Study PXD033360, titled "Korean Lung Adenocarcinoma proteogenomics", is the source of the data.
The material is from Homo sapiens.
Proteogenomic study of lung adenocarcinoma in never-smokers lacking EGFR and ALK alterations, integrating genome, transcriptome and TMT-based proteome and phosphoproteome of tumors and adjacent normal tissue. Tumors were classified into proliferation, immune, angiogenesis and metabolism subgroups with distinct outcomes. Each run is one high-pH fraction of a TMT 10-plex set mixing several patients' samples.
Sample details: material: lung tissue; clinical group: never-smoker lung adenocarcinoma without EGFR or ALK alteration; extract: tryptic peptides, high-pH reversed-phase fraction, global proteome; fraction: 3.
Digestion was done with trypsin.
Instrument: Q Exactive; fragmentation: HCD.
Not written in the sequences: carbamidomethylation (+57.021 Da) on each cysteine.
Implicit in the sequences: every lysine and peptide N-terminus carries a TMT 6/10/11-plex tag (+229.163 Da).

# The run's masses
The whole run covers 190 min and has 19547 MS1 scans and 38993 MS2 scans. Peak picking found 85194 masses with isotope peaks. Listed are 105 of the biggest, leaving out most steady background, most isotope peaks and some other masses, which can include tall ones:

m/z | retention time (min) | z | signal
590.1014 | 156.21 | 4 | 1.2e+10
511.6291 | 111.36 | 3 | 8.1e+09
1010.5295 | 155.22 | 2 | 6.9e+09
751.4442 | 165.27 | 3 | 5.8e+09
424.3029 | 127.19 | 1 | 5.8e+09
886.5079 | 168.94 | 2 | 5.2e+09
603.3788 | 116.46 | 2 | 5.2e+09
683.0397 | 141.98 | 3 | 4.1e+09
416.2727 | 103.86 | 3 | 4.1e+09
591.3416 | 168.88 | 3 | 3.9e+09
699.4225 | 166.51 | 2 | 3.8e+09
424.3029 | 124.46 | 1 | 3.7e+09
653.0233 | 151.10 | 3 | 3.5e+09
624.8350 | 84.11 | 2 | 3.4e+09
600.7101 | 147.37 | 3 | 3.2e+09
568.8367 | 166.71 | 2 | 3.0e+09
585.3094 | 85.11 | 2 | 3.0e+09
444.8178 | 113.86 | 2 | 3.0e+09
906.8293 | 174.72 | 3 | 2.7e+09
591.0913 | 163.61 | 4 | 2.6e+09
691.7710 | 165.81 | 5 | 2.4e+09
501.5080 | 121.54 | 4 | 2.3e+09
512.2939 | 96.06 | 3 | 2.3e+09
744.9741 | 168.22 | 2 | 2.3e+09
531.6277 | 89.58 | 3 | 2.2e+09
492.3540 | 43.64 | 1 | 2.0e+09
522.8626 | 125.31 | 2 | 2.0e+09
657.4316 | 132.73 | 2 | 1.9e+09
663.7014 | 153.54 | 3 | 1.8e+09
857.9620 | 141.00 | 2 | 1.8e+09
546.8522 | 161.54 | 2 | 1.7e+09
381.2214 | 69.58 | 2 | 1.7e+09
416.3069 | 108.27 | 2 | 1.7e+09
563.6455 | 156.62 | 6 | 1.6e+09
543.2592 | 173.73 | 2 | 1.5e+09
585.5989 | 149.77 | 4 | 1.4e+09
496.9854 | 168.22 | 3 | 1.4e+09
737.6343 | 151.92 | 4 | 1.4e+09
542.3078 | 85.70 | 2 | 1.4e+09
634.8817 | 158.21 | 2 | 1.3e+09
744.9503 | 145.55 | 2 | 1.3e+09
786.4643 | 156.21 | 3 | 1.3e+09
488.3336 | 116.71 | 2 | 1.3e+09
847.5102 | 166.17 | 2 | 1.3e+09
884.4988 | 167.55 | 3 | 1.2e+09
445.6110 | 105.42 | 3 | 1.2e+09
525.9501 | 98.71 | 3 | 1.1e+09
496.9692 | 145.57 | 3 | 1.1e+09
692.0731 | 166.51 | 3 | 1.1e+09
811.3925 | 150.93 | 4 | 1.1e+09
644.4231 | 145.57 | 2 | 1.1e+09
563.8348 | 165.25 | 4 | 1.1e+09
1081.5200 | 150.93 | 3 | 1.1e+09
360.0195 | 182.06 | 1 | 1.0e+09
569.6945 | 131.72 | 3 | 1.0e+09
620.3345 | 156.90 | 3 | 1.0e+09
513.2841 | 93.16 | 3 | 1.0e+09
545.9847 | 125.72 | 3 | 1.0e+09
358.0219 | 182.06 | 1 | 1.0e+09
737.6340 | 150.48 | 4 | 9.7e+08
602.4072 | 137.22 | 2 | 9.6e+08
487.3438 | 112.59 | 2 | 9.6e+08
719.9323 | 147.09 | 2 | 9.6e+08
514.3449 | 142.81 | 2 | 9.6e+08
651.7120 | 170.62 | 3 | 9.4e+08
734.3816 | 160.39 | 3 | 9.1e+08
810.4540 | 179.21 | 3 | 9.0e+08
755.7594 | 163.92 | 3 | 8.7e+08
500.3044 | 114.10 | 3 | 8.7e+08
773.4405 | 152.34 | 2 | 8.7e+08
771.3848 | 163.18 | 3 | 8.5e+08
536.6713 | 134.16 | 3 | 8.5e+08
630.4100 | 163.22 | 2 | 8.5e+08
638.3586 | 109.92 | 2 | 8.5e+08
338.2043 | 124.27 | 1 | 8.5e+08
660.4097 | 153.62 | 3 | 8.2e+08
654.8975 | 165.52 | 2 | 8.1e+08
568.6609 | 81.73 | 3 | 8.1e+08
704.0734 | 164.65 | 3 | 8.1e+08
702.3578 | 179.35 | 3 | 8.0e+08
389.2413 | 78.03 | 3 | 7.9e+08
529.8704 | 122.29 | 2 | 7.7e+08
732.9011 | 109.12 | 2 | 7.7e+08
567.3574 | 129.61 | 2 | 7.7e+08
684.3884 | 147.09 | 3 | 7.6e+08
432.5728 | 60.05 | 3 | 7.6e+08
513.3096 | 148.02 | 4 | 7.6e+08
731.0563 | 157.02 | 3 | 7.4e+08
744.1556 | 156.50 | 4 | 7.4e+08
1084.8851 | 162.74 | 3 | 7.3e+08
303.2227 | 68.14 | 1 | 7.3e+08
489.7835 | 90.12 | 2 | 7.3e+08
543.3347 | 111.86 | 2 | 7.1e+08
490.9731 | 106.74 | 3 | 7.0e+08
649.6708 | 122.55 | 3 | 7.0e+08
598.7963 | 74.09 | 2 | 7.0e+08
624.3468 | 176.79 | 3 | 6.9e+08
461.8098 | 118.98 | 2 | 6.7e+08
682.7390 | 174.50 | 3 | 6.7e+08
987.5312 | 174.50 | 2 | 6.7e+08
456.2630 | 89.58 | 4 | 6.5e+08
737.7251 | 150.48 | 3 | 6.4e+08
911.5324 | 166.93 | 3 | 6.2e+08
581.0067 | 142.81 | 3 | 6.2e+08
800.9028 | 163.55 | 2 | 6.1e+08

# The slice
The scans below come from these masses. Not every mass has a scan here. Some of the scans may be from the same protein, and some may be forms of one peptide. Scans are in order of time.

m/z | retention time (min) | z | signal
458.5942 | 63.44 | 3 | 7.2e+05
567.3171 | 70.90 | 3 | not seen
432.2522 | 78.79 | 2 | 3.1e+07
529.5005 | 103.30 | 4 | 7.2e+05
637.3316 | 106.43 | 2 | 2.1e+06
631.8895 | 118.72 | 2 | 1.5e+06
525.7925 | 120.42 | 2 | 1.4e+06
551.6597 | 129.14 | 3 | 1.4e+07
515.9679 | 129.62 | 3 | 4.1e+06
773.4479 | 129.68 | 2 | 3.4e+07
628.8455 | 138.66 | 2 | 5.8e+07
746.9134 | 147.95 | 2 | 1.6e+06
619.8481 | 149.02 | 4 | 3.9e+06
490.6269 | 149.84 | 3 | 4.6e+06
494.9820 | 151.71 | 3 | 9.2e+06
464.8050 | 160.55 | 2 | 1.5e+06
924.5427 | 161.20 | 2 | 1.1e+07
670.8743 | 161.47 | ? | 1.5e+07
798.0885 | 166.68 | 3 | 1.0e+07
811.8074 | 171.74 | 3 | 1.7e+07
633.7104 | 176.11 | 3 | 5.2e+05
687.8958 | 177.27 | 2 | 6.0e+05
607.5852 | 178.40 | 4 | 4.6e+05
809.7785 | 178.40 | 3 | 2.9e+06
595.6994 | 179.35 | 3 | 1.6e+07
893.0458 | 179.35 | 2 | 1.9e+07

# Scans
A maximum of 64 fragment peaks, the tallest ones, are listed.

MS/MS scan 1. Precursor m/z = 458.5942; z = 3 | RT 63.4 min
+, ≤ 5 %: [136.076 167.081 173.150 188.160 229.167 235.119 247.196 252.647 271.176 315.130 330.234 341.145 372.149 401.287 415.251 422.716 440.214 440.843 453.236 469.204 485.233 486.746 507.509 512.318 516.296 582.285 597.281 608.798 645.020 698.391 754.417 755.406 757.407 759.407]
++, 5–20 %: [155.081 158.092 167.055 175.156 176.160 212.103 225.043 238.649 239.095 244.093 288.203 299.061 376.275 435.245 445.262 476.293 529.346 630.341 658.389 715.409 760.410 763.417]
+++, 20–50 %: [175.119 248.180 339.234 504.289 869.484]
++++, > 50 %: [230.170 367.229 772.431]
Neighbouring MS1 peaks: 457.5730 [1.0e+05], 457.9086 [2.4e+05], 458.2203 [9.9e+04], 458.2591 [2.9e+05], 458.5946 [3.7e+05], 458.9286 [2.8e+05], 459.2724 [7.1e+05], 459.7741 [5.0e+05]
Peptide: HHPGGEQLLR selected as M+1
Certainty: high
From: Fatty acid 2-hydroxylase (FA2H, Q7L5A8)
Peak identities:
m/z 155.081: PG internal
m/z 158.092: y(1)-NH3
m/z 175.119: y(1)
m/z 212.103: PGG internal
m/z 230.170: whole tag
m/z 235.119: HP internal
m/z 244.093: GGE internal
m/z 252.647: b(2)^2+
m/z 271.176: y(2)-NH3
m/z 288.203: y(2)
m/z 315.130: GEQ internal
m/z 339.234: a(1)
m/z 341.145: PGGE internal
m/z 367.229: b(1)
m/z 372.149: GGEQ internal
m/z 401.287: y(3)
m/z 422.716: b(6)^2+
m/z 435.245: y(8)^2+
m/z 469.204: PGGEQ internal
m/z 476.293: a(2)
m/z 486.746: b(7)^2+
m/z 504.289: b(2)
m/z 512.318: y(4)-NH3
m/z 529.346: y(4)
m/z 582.285: PGGEQL internal
m/z 658.389: y(5)
m/z 715.409: y(6)
m/z 754.417: y(7)-H2O
m/z 755.406: y(7)-NH3
m/z 772.431: y(7)
m/z 869.484: y(8)

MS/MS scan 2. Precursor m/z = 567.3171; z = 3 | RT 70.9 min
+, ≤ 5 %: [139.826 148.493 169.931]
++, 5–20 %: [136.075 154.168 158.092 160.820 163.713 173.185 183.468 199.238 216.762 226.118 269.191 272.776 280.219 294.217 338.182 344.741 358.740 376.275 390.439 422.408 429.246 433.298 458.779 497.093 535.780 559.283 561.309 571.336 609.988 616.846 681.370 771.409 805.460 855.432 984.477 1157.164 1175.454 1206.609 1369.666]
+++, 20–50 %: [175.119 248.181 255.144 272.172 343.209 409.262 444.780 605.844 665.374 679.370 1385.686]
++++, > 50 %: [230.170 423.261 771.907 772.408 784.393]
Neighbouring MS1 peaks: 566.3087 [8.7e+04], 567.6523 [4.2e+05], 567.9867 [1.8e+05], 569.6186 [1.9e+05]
Peptide: KEEAPQSEAPR
Certainty: high
From: Protein ITPRID2 (ITPRID2, P28290)
Peak identities:
m/z 158.092: y(1)-NH3
m/z 175.119: y(1)
m/z 230.170: whole tag
m/z 255.144: y(2)-NH3
m/z 272.172: y(2)
m/z 294.217: b(1)^2+
m/z 343.209: y(3)
m/z 358.740: b(2)^2+
m/z 423.261: b(3)^2+
m/z 458.779: b(4)^2+
m/z 559.283: y(5)
m/z 561.309: precursor-H2O^3+
m/z 571.336: b(6)^2+
m/z 605.844: b(7)-H2O^2+
m/z 679.370: b(8)^2+
m/z 784.393: y(7)
m/z 855.432: y(8)
m/z 984.477: y(9)

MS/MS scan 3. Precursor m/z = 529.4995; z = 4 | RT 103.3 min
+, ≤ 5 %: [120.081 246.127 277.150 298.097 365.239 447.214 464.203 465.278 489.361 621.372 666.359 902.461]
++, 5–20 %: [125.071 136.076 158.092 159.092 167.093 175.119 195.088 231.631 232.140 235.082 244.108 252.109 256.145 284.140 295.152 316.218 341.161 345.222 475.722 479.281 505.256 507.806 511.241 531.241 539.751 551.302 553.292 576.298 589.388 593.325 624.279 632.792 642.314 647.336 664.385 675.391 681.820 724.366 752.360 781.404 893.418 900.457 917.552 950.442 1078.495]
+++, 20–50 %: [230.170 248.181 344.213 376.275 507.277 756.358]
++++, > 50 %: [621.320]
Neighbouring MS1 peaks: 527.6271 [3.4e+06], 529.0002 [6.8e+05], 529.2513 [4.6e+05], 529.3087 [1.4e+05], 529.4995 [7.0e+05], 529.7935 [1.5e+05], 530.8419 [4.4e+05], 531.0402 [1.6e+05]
Peptide: NYNMPWGAGHNHCLGR selected as M+2
Certainty: high
From: Prostacyclin synthase (PTGIS, Q16647)
Peak identities:
m/z 136.076: immonium Y
m/z 158.092: y(1)-NH3
m/z 159.092: immonium W
m/z 167.093: GH-CO internal
m/z 175.119: y(1)
m/z 195.088: GH internal
m/z 230.170: whole tag
m/z 232.140: y(2)
m/z 244.108: WG internal
m/z 252.109: HN internal
m/z 256.145: PW-CO internal
m/z 284.140: PW internal
m/z 298.097: HC internal
m/z 316.218: a(1)
m/z 341.161: y(9)^3+
m/z 344.213: b(1)
m/z 345.222: y(3)
m/z 447.214: y(7)^2+
m/z 475.722: y(8)^2+
m/z 479.281: a(2)
m/z 505.256: y(4)
m/z 507.277: b(2)
m/z 511.241: y(9)^2+
m/z 531.241: y(10)-NH3^2+
m/z 539.751: y(10)^2+
m/z 593.325: a(3)
m/z 621.320: b(3)
m/z 624.279: y(11)-NH3^2+
m/z 632.792: y(11)^2+
m/z 642.314: y(5)
m/z 724.366: a(4)
m/z 752.360: b(4)
m/z 756.358: y(6)
m/z 893.418: y(7)
m/z 950.442: y(8)
m/z 1078.495: y(10)

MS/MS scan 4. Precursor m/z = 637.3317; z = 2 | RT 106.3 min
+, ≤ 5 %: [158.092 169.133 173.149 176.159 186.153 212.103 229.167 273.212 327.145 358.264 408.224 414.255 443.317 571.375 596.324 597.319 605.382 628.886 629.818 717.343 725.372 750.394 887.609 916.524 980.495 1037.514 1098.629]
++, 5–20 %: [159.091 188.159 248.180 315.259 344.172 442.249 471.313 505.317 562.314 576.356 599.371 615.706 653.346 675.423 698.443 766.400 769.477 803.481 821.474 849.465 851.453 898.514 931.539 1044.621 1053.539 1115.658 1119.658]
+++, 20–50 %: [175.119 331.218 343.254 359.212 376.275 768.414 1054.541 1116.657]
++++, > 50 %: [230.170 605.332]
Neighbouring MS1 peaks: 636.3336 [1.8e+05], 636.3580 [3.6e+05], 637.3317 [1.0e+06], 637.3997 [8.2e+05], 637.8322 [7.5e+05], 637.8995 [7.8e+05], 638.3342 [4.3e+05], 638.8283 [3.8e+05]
Peptide: EM[Oxidation]PGGPVWR
Certainty: high
From: Macrophage metalloelastase (MMP12, P39900)
Peak identities:
m/z 158.092: y(1)-NH3
m/z 159.091: immonium W
m/z 175.119: y(1)
m/z 230.170: whole tag
m/z 331.218: a(1)
m/z 344.172: y(2)-NH3
m/z 359.212: b(1)
m/z 442.249: b(2)-CH4SO
m/z 596.324: b(4)-CH4SO
m/z 597.319: y(5)-NH3
m/z 605.332: precursor-CH4SO^2+
m/z 653.346: b(5)-CH4SO
m/z 717.343: b(5)
m/z 750.394: b(6)-CH4SO
m/z 768.414: y(7)
m/z 849.465: b(7)-CH4SO
m/z 851.453: y(8)-CH4SO
Likely interfering peptide: LQQVAEK (2+), giving y(1) 376.275, b(2) 471.313, y(2) 505.317, y(3) 576.356, b(3) 599.371, y(4) 675.423, b(4) 698.443, b(5) 769.477, y(5) 803.481, b(6) 898.514, y(6) 931.539

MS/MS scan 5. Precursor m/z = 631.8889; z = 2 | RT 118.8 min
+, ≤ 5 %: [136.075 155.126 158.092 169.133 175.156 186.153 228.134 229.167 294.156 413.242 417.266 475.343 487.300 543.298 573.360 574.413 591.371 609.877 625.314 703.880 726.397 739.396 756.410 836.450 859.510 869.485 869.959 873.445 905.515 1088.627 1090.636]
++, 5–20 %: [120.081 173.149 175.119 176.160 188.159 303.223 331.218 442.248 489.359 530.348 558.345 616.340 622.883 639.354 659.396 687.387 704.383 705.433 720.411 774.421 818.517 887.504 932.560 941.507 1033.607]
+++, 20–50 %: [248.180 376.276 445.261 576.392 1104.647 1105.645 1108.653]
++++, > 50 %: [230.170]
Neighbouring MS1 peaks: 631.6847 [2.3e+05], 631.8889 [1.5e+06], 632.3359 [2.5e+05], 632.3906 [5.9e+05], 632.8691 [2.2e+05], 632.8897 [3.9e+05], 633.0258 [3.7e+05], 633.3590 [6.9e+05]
Peptide: TNLESLK
Certainty: high
From: Structural maintenance of chromosomes protein 6 (SMC6, Q96SB8)
Peak identities:
m/z 230.170: whole tag
m/z 303.223: a(1)
m/z 331.218: b(1)
m/z 376.276: y(1)
m/z 417.266: a(2)
m/z 445.261: b(2)
m/z 489.359: y(2)
m/z 530.348: a(3)
m/z 558.345: b(3)
m/z 576.392: y(3)
m/z 622.883: precursor-H2O^2+
m/z 659.396: a(4)
m/z 687.387: b(4)
m/z 705.433: y(4)
m/z 756.410: b(5)-H2O
m/z 774.421: b(5)
m/z 818.517: y(5)
m/z 859.510: a(6)
m/z 869.485: b(6)-H2O
m/z 887.504: b(6)
m/z 932.560: y(6)

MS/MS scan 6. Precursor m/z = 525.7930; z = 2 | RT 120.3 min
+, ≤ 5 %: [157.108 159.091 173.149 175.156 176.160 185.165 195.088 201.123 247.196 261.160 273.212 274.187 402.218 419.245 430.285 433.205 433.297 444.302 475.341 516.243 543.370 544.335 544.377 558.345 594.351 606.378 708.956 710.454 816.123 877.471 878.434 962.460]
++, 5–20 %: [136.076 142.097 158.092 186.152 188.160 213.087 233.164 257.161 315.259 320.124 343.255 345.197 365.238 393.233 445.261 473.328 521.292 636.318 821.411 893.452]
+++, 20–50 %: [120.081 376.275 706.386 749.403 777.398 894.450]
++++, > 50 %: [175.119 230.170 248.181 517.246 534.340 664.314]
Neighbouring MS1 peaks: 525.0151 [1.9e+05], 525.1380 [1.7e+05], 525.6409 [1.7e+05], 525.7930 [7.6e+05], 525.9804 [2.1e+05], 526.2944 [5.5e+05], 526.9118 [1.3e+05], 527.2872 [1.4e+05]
Peptide: DGDFLVR
Certainty: high
From: Breast cancer anti-estrogen resistance protein 3 (BCAR3, O75815) (or a close relative)
Peak identities:
m/z 120.081: immonium F
m/z 157.108: y(1)-H2O
m/z 158.092: y(1)-NH3
m/z 175.119: y(1)
m/z 230.170: whole tag
m/z 233.164: FL-CO internal
m/z 257.161: y(2)-NH3
m/z 261.160: FL internal
m/z 274.187: y(2)
m/z 320.124: GDF internal
m/z 345.197: b(1)
m/z 402.218: b(2)
m/z 433.205: GDFL internal
m/z 517.246: b(3)
m/z 534.340: y(4)
m/z 636.318: a(4)
m/z 664.314: b(4)
m/z 706.386: y(6)
m/z 749.403: a(5)
m/z 777.398: b(5)

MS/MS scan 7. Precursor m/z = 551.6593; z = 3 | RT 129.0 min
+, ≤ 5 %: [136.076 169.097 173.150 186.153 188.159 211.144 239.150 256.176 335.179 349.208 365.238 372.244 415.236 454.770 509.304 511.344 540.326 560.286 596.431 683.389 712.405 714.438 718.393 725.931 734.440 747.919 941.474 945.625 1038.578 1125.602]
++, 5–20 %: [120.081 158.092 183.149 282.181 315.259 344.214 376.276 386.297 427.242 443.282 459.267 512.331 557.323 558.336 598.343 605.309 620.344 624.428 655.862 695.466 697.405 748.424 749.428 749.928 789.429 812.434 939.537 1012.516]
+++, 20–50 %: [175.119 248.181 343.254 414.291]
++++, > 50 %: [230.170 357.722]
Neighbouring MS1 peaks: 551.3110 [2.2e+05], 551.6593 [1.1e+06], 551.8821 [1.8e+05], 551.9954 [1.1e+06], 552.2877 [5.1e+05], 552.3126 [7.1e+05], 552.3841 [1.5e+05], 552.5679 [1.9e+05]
Peptide: LAPLAEDVRGNLR
Certainty: high
From: Apolipoprotein A-IV (APOA4, P06727)
Peak identities:
m/z 158.092: y(1)-NH3
m/z 169.097: AP internal
m/z 175.119: y(1)
m/z 183.149: PL-CO internal
m/z 211.144: PL internal
m/z 230.170: whole tag
m/z 256.176: VR internal
m/z 282.181: APL internal
m/z 315.259: a(1)
m/z 343.254: b(1)
m/z 349.208: y(6)-NH3^2+
m/z 357.722: y(6)^2+
m/z 386.297: a(2)
m/z 414.291: b(2)
m/z 415.236: y(7)^2+
m/z 427.242: VRGN internal
m/z 459.267: y(4)
m/z 511.344: b(3)
m/z 596.431: a(4)
m/z 598.343: y(5)-NH3
m/z 620.344: y(11)^2+
m/z 624.428: b(4)
m/z 655.862: y(12)^2+
m/z 683.389: b(11)^2+
m/z 695.466: b(5)
m/z 697.405: y(6)-NH3
m/z 714.438: y(6)
m/z 812.434: y(7)-NH3
m/z 939.537: b(7)
m/z 941.474: y(8)-NH3
m/z 1012.516: y(9)-NH3
m/z 1125.602: y(10)-NH3

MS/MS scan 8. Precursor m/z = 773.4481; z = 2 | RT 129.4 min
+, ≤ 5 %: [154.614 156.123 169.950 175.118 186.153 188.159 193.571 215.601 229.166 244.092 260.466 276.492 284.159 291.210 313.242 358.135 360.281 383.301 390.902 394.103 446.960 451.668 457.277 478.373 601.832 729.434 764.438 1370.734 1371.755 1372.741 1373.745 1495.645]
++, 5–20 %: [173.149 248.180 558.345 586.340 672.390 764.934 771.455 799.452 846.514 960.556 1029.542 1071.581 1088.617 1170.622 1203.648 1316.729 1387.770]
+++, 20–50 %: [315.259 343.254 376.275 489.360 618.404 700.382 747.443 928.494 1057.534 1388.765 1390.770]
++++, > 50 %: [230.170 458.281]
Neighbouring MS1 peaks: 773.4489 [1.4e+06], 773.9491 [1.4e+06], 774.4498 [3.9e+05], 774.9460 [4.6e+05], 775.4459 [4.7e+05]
Peptide: IDQNVEELK
Certainty: high
From: Apolipoprotein A-IV (APOA4, P06727)
Peak identities:
m/z 230.170: whole tag
m/z 244.092: DQ internal
m/z 315.259: a(1)
m/z 343.254: b(1)
m/z 358.135: DQN internal
m/z 376.275: y(1)
m/z 458.281: b(2)
m/z 489.360: y(2)
m/z 558.345: a(3)
m/z 586.340: b(3)
m/z 618.404: y(3)
m/z 672.390: a(4)
m/z 700.382: b(4)
m/z 729.434: y(4)-H2O
m/z 747.443: y(4)
m/z 764.438: precursor-H2O^2+
m/z 764.934: precursor-NH3^2+
m/z 771.455: a(5)
m/z 799.452: b(5)
m/z 846.514: y(5)
m/z 928.494: b(6)
m/z 960.556: y(6)
m/z 1029.542: a(7)
m/z 1057.534: b(7)
m/z 1071.581: y(7)-NH3
m/z 1088.617: y(7)
m/z 1170.622: b(8)
m/z 1203.648: y(8)

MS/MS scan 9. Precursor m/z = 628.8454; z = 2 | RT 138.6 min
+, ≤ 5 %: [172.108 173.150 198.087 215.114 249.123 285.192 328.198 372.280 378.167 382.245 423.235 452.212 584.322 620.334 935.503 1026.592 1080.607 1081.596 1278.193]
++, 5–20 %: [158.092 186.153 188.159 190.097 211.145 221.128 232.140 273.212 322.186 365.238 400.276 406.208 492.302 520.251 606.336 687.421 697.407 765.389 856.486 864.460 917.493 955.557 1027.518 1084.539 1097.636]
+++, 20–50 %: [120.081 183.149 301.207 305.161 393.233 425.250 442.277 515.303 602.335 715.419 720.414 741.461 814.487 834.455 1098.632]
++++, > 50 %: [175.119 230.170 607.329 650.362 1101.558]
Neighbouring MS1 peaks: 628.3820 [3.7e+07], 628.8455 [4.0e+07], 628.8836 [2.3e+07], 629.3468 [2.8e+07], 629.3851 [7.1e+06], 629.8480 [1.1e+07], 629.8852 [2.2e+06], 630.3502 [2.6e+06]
Peptide: YVDINTFR
Certainty: high
From: Macrophage metalloelastase (MMP12, P39900)
Peak identities:
m/z 120.081: immonium F
m/z 158.092: y(1)-NH3
m/z 175.119: y(1)
m/z 230.170: whole tag
m/z 305.161: y(2)-NH3
m/z 322.186: y(2)
m/z 365.238: a(1)
m/z 393.233: b(1)
m/z 406.208: y(3)-NH3
m/z 423.235: y(3)
m/z 492.302: b(2)
m/z 520.251: y(4)-NH3
m/z 607.329: b(3)
m/z 620.334: precursor-NH3^2+
m/z 650.362: y(5)
m/z 720.414: b(4)
m/z 765.389: y(6)
m/z 834.455: b(5)
m/z 864.460: y(7)
m/z 917.493: b(6)-H2O
m/z 935.503: b(6)
Likely interfering peptide: AVDSLVPIGR (2+), giving y(2) 232.140, b(2) 400.276, y(4) 442.277, b(3) 515.303, b(4) 602.335, b(5) 715.419, y(7) 741.461, b(6) 814.487, y(8) 856.486, y(9) 955.557

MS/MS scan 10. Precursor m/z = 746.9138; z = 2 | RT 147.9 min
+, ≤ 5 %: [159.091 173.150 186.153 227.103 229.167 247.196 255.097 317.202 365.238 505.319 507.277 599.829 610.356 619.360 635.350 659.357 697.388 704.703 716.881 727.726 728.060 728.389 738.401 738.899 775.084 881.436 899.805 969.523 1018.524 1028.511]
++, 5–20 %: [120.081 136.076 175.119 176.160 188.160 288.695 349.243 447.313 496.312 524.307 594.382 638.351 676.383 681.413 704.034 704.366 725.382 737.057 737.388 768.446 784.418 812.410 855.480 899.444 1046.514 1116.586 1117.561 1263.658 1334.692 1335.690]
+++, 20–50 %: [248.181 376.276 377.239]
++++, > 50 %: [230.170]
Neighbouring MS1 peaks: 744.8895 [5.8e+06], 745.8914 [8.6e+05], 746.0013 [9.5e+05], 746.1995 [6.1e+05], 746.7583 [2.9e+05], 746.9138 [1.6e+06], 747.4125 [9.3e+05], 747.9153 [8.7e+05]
Peptide: FFNSSSFAK
Certainty: high
From: Protein ITPRID2 (ITPRID2, P28290)
Peak identities:
m/z 120.081: immonium F
m/z 230.170: whole tag
m/z 349.243: a(1)
m/z 376.276: y(1)
m/z 377.239: b(1)
m/z 447.313: y(2)
m/z 496.312: a(2)
m/z 524.307: b(2)
m/z 594.382: y(3)
m/z 610.356: a(3)
m/z 638.351: b(3)
m/z 681.413: y(4)
m/z 697.388: a(4)
m/z 725.382: b(4)
m/z 738.401: precursor-NH3^2+
m/z 738.899: precursor-NH3^2+ M+1
m/z 768.446: y(5)
m/z 784.418: a(5)
m/z 812.410: b(5)
m/z 855.480: y(6)
m/z 881.436: b(6)-H2O
m/z 899.444: b(6)
m/z 969.523: y(7)
m/z 1018.524: a(7)
m/z 1028.511: b(7)-H2O
m/z 1046.514: b(7)
m/z 1116.586: y(8)
m/z 1117.561: b(8)

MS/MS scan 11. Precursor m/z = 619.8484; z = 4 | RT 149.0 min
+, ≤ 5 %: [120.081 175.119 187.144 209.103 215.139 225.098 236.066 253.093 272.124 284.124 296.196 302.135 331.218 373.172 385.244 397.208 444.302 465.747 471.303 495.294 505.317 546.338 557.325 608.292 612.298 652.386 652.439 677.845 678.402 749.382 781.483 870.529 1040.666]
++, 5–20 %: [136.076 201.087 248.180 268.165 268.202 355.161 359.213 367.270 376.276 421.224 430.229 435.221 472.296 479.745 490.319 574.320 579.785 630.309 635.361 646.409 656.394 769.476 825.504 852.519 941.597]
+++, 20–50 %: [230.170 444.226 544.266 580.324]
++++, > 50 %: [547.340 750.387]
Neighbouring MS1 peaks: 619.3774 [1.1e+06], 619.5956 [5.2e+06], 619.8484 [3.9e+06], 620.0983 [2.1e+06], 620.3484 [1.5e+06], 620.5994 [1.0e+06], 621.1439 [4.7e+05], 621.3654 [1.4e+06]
Peptide: ELYDHAEATIVVM[Oxidation]LVGNK
Certainty: fairly high
From: Ras-related protein Rab-25 (RAB25, P57735)
Peak identities:
m/z 136.076: immonium Y
m/z 187.144: TI-CO internal
m/z 201.087: AE internal
m/z 209.103: HA internal
m/z 215.139: TI internal
m/z 225.098: DH-CO internal
m/z 230.170: whole tag
m/z 253.093: DH internal
m/z 272.124: AEA internal
m/z 284.124: EAT-H2O internal
m/z 302.135: EAT internal
m/z 331.218: a(1)
m/z 359.213: b(1)
m/z 373.172: AEAT internal
m/z 376.276: y(1)
m/z 385.244: ATIV internal
m/z 435.221: b(5)-H2O^2+
m/z 444.226: b(5)^2+
m/z 444.302: a(2)
m/z 472.296: b(2)
m/z 479.745: b(6)^2+
m/z 490.319: y(2)
m/z 544.266: b(7)^2+
m/z 547.340: y(3)
m/z 579.785: b(8)^2+
m/z 630.309: b(9)^2+
m/z 635.361: b(3)
m/z 646.409: y(4)
m/z 677.845: b(10)-H2O^2+
m/z 750.387: b(4)
m/z 941.597: y(7)-CH4SO
m/z 1040.666: y(8)-CH4SO

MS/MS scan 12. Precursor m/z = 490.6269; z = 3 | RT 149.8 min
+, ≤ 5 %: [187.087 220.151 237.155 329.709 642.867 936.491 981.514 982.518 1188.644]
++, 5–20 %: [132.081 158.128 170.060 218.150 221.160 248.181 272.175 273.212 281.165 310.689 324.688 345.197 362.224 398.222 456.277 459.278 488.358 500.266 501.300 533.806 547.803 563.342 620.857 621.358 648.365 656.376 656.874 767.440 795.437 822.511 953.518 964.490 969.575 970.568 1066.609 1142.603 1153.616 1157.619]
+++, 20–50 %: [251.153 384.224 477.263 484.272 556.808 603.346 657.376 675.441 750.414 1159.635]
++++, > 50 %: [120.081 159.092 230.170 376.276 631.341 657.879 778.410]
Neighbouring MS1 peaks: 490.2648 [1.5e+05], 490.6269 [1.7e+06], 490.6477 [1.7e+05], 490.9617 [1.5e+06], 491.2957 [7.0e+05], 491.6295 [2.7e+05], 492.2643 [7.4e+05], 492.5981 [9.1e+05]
Peptide: DRFFWLK
Certainty: high
From: Macrophage metalloelastase (MMP12, P39900)
Peak identities:
m/z 120.081: immonium F
m/z 159.092: immonium W
m/z 230.170: whole tag
m/z 251.153: b(2)^2+
m/z 324.688: b(3)^2+
m/z 329.709: y(3)-NH3^2+
m/z 345.197: b(1)
m/z 376.276: y(1)
m/z 398.222: b(4)^2+
m/z 484.272: b(2)-NH3
m/z 501.300: b(2)
m/z 547.803: b(6)^2+
m/z 563.342: y(6)^2+
m/z 631.341: b(3)-NH3
m/z 648.365: b(3)
m/z 675.441: y(3)
m/z 767.440: a(4)
m/z 778.410: b(4)-NH3
m/z 795.437: b(4)
m/z 822.511: y(4)
m/z 953.518: a(5)
m/z 964.490: b(5)-NH3
m/z 969.575: y(5)
m/z 981.514: b(5)
m/z 982.518: b(5) M+1

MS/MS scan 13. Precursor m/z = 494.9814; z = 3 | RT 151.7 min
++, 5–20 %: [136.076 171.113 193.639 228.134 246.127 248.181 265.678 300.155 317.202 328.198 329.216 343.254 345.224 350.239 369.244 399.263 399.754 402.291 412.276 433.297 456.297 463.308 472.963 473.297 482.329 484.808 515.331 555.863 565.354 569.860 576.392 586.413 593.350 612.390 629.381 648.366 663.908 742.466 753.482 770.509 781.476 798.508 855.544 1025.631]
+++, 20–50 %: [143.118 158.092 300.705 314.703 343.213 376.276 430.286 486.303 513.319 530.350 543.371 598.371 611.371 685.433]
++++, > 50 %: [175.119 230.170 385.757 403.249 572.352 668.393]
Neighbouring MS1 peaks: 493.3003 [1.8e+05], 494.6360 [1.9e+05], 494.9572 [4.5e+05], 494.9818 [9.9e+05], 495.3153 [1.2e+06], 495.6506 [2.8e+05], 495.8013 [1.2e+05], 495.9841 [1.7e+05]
Peptide: RLEGILGGLGLR
Certainty: high
From: Haloacid dehalogenase-like hydrolase domain-containing protein 3 (HDHD3, Q9BSH5)
Peak identities:
m/z 143.118: GI-CO internal
m/z 158.092: y(1)-NH3
m/z 171.113: GI internal
m/z 175.119: y(1)
m/z 193.639: b(1)^2+
m/z 228.134: LGG internal
m/z 230.170: whole tag
m/z 300.155: LEG internal
m/z 314.703: b(3)^2+
m/z 328.198: y(3)-NH3
m/z 343.213: b(4)^2+
m/z 345.224: y(3)
m/z 399.754: b(5)^2+
m/z 456.297: b(6)^2+
m/z 482.329: b(2)-NH3
m/z 484.808: b(7)^2+
m/z 513.319: b(8)^2+
m/z 515.331: y(5)
m/z 569.860: b(9)^2+
m/z 572.352: y(6)
m/z 598.371: b(10)^2+
m/z 611.371: b(3)-NH3
m/z 668.393: b(4)-NH3
m/z 685.433: y(7)
m/z 770.509: a(5)
m/z 781.476: b(5)-NH3
m/z 798.508: b(5)
m/z 855.544: y(9)
m/z 1025.631: b(8)

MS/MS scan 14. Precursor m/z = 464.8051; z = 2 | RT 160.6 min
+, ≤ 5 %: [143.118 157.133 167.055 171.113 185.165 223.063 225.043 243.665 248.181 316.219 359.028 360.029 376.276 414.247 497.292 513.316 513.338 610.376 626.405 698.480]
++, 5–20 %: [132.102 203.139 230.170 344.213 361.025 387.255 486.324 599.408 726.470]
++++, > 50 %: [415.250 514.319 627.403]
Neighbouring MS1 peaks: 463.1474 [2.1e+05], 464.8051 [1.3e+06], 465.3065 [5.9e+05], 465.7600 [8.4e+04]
Peptide: NAVIVAL
Certainty: high
From: Ubiquitin-conjugating enzyme E2 K (UBE2K, P61086)
Peak identities:
m/z 132.102: y(1)
m/z 143.118: AV-CO internal
m/z 171.113: AV internal
m/z 203.139: y(2)
m/z 230.170: whole tag
m/z 316.219: a(1)
m/z 344.213: b(1)
m/z 387.255: a(2)
m/z 415.250: b(2)
m/z 486.324: a(3)
m/z 497.292: b(3)-NH3
m/z 514.319: b(3)
m/z 599.408: a(4)
m/z 610.376: b(4)-NH3
m/z 627.403: b(4)
m/z 698.480: a(5)
m/z 726.470: b(5)

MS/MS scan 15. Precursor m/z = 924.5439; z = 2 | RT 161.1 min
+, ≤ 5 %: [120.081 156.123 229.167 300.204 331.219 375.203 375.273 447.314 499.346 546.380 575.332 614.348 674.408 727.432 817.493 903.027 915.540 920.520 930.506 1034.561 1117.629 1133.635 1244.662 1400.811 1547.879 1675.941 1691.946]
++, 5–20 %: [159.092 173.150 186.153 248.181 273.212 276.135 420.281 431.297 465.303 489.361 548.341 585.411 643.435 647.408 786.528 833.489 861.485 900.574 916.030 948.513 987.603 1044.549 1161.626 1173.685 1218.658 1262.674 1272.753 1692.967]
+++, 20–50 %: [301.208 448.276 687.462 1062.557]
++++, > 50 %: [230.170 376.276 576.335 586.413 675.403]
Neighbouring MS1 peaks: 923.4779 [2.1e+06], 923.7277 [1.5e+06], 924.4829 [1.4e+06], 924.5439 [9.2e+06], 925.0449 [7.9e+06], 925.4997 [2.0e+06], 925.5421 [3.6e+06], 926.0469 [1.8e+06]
Peptide: AFQVWSNVTPLK
Certainty: high
From: Macrophage metalloelastase (MMP12, P39900)
Peak identities:
m/z 120.081: immonium F
m/z 159.092: immonium W
m/z 230.170: whole tag
m/z 273.212: a(1)
m/z 276.135: FQ internal
m/z 301.208: b(1)
m/z 375.203: FQV internal
m/z 376.276: y(1)
m/z 420.281: a(2)
m/z 448.276: b(2)
m/z 489.361: y(2)
m/z 548.341: a(3)
m/z 576.335: b(3)
m/z 586.413: y(3)
m/z 647.408: a(4)
m/z 675.403: b(4)
m/z 687.462: y(4)
m/z 786.528: y(5)
m/z 833.489: a(5)
m/z 861.485: b(5)
m/z 900.574: y(6)
m/z 915.540: precursor-H2O^2+
m/z 916.030: precursor-NH3^2+
m/z 920.520: a(6)
m/z 930.506: b(6)-H2O
m/z 948.513: b(6)
m/z 987.603: y(7)
m/z 1034.561: a(7)
m/z 1044.549: b(7)-H2O
m/z 1062.557: b(7)
m/z 1133.635: a(8)
m/z 1161.626: b(8)
m/z 1173.685: y(8)
m/z 1244.662: b(9)-H2O
m/z 1262.674: b(9)
m/z 1272.753: y(9)
m/z 1400.811: y(10)
m/z 1547.879: y(11)

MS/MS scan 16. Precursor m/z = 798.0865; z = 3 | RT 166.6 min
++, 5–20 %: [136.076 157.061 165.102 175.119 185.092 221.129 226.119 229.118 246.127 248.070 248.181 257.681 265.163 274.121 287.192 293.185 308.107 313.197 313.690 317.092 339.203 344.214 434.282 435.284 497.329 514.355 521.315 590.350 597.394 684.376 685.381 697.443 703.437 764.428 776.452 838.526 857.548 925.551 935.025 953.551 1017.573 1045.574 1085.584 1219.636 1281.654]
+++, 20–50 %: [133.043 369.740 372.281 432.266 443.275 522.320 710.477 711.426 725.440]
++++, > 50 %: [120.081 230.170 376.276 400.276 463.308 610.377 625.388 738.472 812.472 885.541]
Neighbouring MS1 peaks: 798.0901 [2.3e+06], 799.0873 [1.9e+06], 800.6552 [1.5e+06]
Peptide: GLPQLFCSSSCLTTFSK selected as M+1
Certainty: high
From: Zinc finger MYM-type protein 3 (ZMYM3, Q14202)
Peak identities:
m/z 120.081: immonium F
m/z 133.043: immonium C(cam)
m/z 226.119: PQ internal
m/z 230.170: whole tag
m/z 246.127: CL-CO internal
m/z 248.070: CS internal
m/z 274.121: CL internal
m/z 287.192: b(1)
m/z 308.107: FC internal
m/z 339.203: LPQ internal
m/z 372.281: a(2)
m/z 376.276: y(1)
m/z 400.276: b(2)
m/z 463.308: y(2)
m/z 497.329: b(3)
m/z 597.394: a(4)
m/z 610.377: y(3)
m/z 625.388: b(4)
m/z 710.477: a(5)
m/z 711.426: y(4)
m/z 738.472: b(5)
m/z 812.472: y(5)
m/z 857.548: a(6)
m/z 885.541: b(6)
m/z 925.551: y(6)
m/z 1017.573: a(7)
m/z 1045.574: b(7)
m/z 1085.584: y(7)
m/z 1219.636: b(9)

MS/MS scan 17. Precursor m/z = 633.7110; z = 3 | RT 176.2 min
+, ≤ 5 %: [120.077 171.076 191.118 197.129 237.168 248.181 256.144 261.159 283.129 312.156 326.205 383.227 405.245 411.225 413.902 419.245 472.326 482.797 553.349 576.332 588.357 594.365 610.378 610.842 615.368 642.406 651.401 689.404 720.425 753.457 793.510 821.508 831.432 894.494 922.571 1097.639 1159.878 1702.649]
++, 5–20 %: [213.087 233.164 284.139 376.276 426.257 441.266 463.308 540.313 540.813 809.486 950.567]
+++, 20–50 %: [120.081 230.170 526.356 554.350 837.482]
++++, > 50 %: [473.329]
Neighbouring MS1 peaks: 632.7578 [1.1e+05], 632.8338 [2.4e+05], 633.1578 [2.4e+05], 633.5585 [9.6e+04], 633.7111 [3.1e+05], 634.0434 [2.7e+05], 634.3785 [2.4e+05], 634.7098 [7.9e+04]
Peptide: PNIPWLFLTDPK
Certainty: high
From: Flavin-containing monooxygenase 3 (FMO3, P31513)
Peak identities:
m/z 120.081: immonium F
m/z 213.087: DP internal
m/z 230.170: whole tag
m/z 233.164: LF-CO internal
m/z 237.168: y(2)^2+
m/z 256.144: PW-CO internal
m/z 261.159: LF internal
m/z 284.139: PW internal
m/z 376.276: y(1)
m/z 441.266: b(2)
m/z 473.329: y(2)
m/z 526.356: a(3)
m/z 554.350: b(3)
m/z 588.357: y(3)
m/z 651.401: b(4)
m/z 689.404: y(4)
m/z 809.486: a(5)
m/z 837.482: b(5)
m/z 922.571: a(6)
m/z 950.567: b(6)
m/z 1097.639: b(7)

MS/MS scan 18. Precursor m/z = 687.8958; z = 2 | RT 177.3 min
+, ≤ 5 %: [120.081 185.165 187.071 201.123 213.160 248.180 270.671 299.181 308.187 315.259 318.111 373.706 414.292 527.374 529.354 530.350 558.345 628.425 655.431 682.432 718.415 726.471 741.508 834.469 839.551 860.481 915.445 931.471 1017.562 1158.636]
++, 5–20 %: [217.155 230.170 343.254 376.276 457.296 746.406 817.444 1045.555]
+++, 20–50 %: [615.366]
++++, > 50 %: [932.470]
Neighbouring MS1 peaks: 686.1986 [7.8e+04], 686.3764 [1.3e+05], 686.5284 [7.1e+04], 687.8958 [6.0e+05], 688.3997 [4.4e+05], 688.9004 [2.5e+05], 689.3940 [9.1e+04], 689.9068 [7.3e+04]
Peptide: INTGMADILVV
Certainty: high
From: Macrophage metalloelastase (MMP12, P39900)
Peak identities:
m/z 185.165: LV-CO internal
m/z 187.071: AD internal
m/z 213.160: LV internal
m/z 217.155: y(2)
m/z 230.170: whole tag
m/z 315.259: a(1)
m/z 318.111: MAD internal
m/z 343.254: b(1)
m/z 457.296: b(2)
m/z 530.350: a(3)
m/z 558.345: b(3)
m/z 615.366: b(4)
m/z 718.415: a(5)
m/z 746.406: b(5)
m/z 817.444: b(6)
m/z 915.445: b(7)-NH3
m/z 932.470: b(7)
m/z 1017.562: a(8)
m/z 1045.555: b(8)
m/z 1158.636: b(9)

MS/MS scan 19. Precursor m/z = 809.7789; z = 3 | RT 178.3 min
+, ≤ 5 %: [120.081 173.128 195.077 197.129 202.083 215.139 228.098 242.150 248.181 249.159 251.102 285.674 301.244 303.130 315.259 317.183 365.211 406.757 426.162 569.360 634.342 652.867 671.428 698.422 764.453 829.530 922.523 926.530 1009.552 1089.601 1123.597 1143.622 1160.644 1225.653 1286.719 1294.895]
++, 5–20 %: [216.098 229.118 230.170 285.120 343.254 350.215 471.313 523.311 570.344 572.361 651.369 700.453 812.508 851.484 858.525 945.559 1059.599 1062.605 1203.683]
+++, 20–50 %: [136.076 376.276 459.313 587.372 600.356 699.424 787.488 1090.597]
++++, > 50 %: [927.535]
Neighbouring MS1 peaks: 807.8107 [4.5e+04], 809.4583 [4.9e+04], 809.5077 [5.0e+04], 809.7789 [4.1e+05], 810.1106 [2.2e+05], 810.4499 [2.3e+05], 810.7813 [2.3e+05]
Peptide: LQEVLDYLTNSASLQM[Oxidation]K
Certainty: high
From: NEDD8-activating enzyme E1 catalytic subunit (UBA3, Q8TBC4)
Peak identities:
m/z 136.076: immonium Y
m/z 197.129: LT-H2O internal
m/z 202.083: NS internal
m/z 215.139: LT internal
m/z 216.098: TN internal
m/z 229.118: EV internal
m/z 230.170: whole tag
m/z 242.150: LQ internal
m/z 285.120: TNS-H2O internal
m/z 303.130: TNS internal
m/z 315.259: a(1)
m/z 343.254: b(1)
m/z 376.276: y(1)
m/z 459.313: y(2)-CH4SO
m/z 471.313: b(2)
m/z 523.311: y(2)
m/z 572.361: a(3)
m/z 587.372: y(3)-CH4SO
m/z 600.356: b(3)
m/z 634.342: y(3)-NH3
m/z 651.369: y(3)
m/z 671.428: a(4)
m/z 699.424: b(4)
m/z 700.453: y(4)-CH4SO
m/z 764.453: y(4)
m/z 787.488: y(5)-CH4SO
m/z 812.508: b(5)
m/z 851.484: y(5)
m/z 858.525: y(6)-CH4SO
m/z 922.523: y(6)
m/z 927.535: b(6)
m/z 945.559: y(7)-CH4SO
m/z 1009.552: y(7)
m/z 1059.599: y(8)-CH4SO
m/z 1062.605: a(7)
m/z 1090.597: b(7)
m/z 1123.597: y(8)
m/z 1160.644: y(9)-CH4SO
m/z 1203.683: b(8)
m/z 1286.719: b(9)-H2O

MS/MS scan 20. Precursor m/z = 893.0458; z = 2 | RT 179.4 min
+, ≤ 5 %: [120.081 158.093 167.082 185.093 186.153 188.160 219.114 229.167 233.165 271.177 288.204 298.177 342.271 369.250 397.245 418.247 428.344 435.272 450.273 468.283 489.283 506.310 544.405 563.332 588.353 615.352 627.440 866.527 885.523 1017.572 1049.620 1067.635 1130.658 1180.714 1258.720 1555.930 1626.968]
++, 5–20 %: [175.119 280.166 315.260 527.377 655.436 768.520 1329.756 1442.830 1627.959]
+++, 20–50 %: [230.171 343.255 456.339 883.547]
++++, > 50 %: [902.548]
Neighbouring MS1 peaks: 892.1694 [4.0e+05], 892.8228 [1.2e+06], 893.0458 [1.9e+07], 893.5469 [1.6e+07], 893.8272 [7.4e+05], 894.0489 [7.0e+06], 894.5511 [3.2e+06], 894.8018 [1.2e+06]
Peptide: LLAQLDPSLVAFLR
Certainty: high
From: RNA polymerase II-associated protein 1 (RPAP1, Q9BWH6)
Peak identities:
m/z 120.081: immonium F
m/z 158.093: y(1)-NH3
m/z 167.082: PS-H2O internal
m/z 175.119: y(1)
m/z 185.093: PS internal
m/z 219.114: AF internal
m/z 230.171: whole tag
m/z 271.177: y(2)-NH3
m/z 280.166: PSL-H2O internal
m/z 288.204: y(2)
m/z 298.177: PSL internal
m/z 315.260: a(1)
m/z 343.255: b(1)
m/z 397.245: PSLV internal
m/z 418.247: y(3)-NH3
m/z 428.344: a(2)
m/z 435.272: y(3)
m/z 456.339: b(2)
m/z 468.283: PSLVA internal
m/z 489.283: y(4)-NH3
m/z 506.310: y(4)
m/z 527.377: b(3)
m/z 588.353: y(5)-NH3
m/z 615.352: PSLVAF internal
m/z 627.440: a(4)
m/z 655.436: b(4)
m/z 768.520: b(5)
m/z 866.527: b(6)-NH3
m/z 883.547: b(6)
m/z 885.523: y(8)-NH3
m/z 902.548: y(8)
m/z 1017.572: y(9)
m/z 1049.620: b(8)-H2O
m/z 1067.635: b(8)
m/z 1130.658: y(10)
m/z 1180.714: b(9)
m/z 1258.720: y(11)
m/z 1329.756: y(12)
m/z 1442.830: y(13)

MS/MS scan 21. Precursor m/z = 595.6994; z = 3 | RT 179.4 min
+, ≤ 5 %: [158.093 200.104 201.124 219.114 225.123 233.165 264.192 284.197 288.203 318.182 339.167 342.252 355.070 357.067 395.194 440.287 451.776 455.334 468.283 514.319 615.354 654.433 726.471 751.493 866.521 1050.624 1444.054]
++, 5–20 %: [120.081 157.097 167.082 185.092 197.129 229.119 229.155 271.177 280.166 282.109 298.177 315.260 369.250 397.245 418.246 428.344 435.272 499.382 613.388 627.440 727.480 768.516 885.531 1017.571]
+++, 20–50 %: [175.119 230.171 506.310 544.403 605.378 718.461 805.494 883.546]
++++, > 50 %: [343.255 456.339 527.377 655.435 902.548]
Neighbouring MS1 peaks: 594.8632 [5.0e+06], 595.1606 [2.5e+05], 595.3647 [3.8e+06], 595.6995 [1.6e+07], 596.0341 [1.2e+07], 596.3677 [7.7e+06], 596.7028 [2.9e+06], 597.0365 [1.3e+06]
The same neutral mass as scan 20, in a different charge state and at about the same time. Recurring here: scan 20's b(5), b(6), y(1), y(2), y(3), y(4), y(8) and y(9).
Peptide: LLAQLDPSLVAFLR
Certainty: high
From: RNA polymerase II-associated protein 1 (RPAP1, Q9BWH6)
Peak identities:
m/z 120.081: immonium F
m/z 157.097: PS-CO internal
m/z 158.093: y(1)-NH3
m/z 167.082: PS-H2O internal
m/z 175.119: y(1)
m/z 185.092: PS internal
m/z 200.104: AQ internal
m/z 201.124: SL internal
m/z 219.114: AF internal
m/z 229.119: LD internal
m/z 230.171: whole tag
m/z 271.177: y(2)-NH3
m/z 280.166: PSL-H2O internal
m/z 284.197: LVA internal
m/z 288.203: y(2)
m/z 298.177: PSL internal
m/z 315.260: a(1)
m/z 318.182: VAF internal
m/z 343.255: b(1)
m/z 397.245: PSLV internal
m/z 418.246: y(3)-NH3
m/z 428.344: a(2)
m/z 435.272: y(3)
m/z 451.776: y(8)^2+
m/z 456.339: b(2)
m/z 468.283: PSLVA internal
m/z 499.382: a(3)
m/z 506.310: y(4)
m/z 527.377: b(3)
m/z 605.378: y(5)
m/z 615.354: PSLVAF internal
m/z 627.440: a(4)
m/z 655.435: b(4)
m/z 718.461: y(6)
m/z 751.493: b(5)-NH3
m/z 768.516: b(5)
m/z 805.494: y(7)
m/z 866.521: b(6)-NH3
m/z 883.546: b(6)
m/z 902.548: y(8)
m/z 1017.571: y(9)

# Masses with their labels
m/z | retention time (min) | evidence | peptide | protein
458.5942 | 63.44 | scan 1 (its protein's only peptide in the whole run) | HHPGGEQLLR selected as M+1 | FA2H (rests on one peptide)
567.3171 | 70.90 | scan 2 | KEEAPQSEAPR | ITPRID2
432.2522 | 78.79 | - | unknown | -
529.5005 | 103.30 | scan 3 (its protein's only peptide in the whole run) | NYNMPWGAGHNHCLGR selected as M+2 | PTGIS (rests on one peptide)
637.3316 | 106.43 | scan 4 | EM[Oxidation]PGGPVWR | MMP12
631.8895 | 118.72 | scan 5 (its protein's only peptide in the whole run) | TNLESLK | SMC6 (rests on one peptide)
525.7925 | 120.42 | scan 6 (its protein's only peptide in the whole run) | DGDFLVR | BCAR3 (or a close relative) (rests on one peptide)
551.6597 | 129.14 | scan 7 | LAPLAEDVRGNLR | APOA4
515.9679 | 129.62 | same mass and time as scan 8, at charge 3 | IDQNVEELK | APOA4
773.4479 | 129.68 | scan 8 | IDQNVEELK | APOA4
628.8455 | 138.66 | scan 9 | YVDINTFR | MMP12
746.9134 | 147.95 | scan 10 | FFNSSSFAK | ITPRID2
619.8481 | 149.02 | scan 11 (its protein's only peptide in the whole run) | ELYDHAEATIVVM[Oxidation]LVGNK | RAB25 (rests on one peptide)
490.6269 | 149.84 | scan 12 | DRFFWLK | MMP12
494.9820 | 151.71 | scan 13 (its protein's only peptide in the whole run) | RLEGILGGLGLR | HDHD3 (rests on one peptide)
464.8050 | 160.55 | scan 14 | NAVIVAL | UBE2K
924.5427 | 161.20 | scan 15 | AFQVWSNVTPLK | MMP12
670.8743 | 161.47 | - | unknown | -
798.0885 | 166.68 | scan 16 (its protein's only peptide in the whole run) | GLPQLFCSSSCLTTFSK selected as M+1 | ZMYM3 (rests on one peptide)
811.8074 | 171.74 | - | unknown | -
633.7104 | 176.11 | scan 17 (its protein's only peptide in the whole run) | PNIPWLFLTDPK | FMO3 (rests on one peptide)
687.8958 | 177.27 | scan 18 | INTGMADILVV | MMP12
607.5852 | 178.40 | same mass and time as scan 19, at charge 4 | LQEVLDYLTNSASLQM[Oxidation]K | UBA3
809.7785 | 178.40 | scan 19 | LQEVLDYLTNSASLQM[Oxidation]K | UBA3
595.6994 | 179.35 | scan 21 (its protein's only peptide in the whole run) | LLAQLDPSLVAFLR | RPAP1 (rests on one peptide)
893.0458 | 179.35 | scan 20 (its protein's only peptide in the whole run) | LLAQLDPSLVAFLR | RPAP1 (rests on one peptide)

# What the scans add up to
- Scans 2 and 10: 2 peptides of Protein ITPRID2 (ITPRID2, P28290). These scans cover residues 204-212 and 809-819 of its 1259 residues.
- Scans 4, 9, 12, 15 and 18: 5 peptides of Macrophage metalloelastase (MMP12, P39900). These scans cover residues 102-110, 137-148, 152-162, 242-249 and 303-309 of its 470 residues.
- Scans 7 and 8: 2 peptides of Apolipoprotein A-IV (APOA4, P06727). These scans cover residues 190-198 and 267-279 of its 396 residues.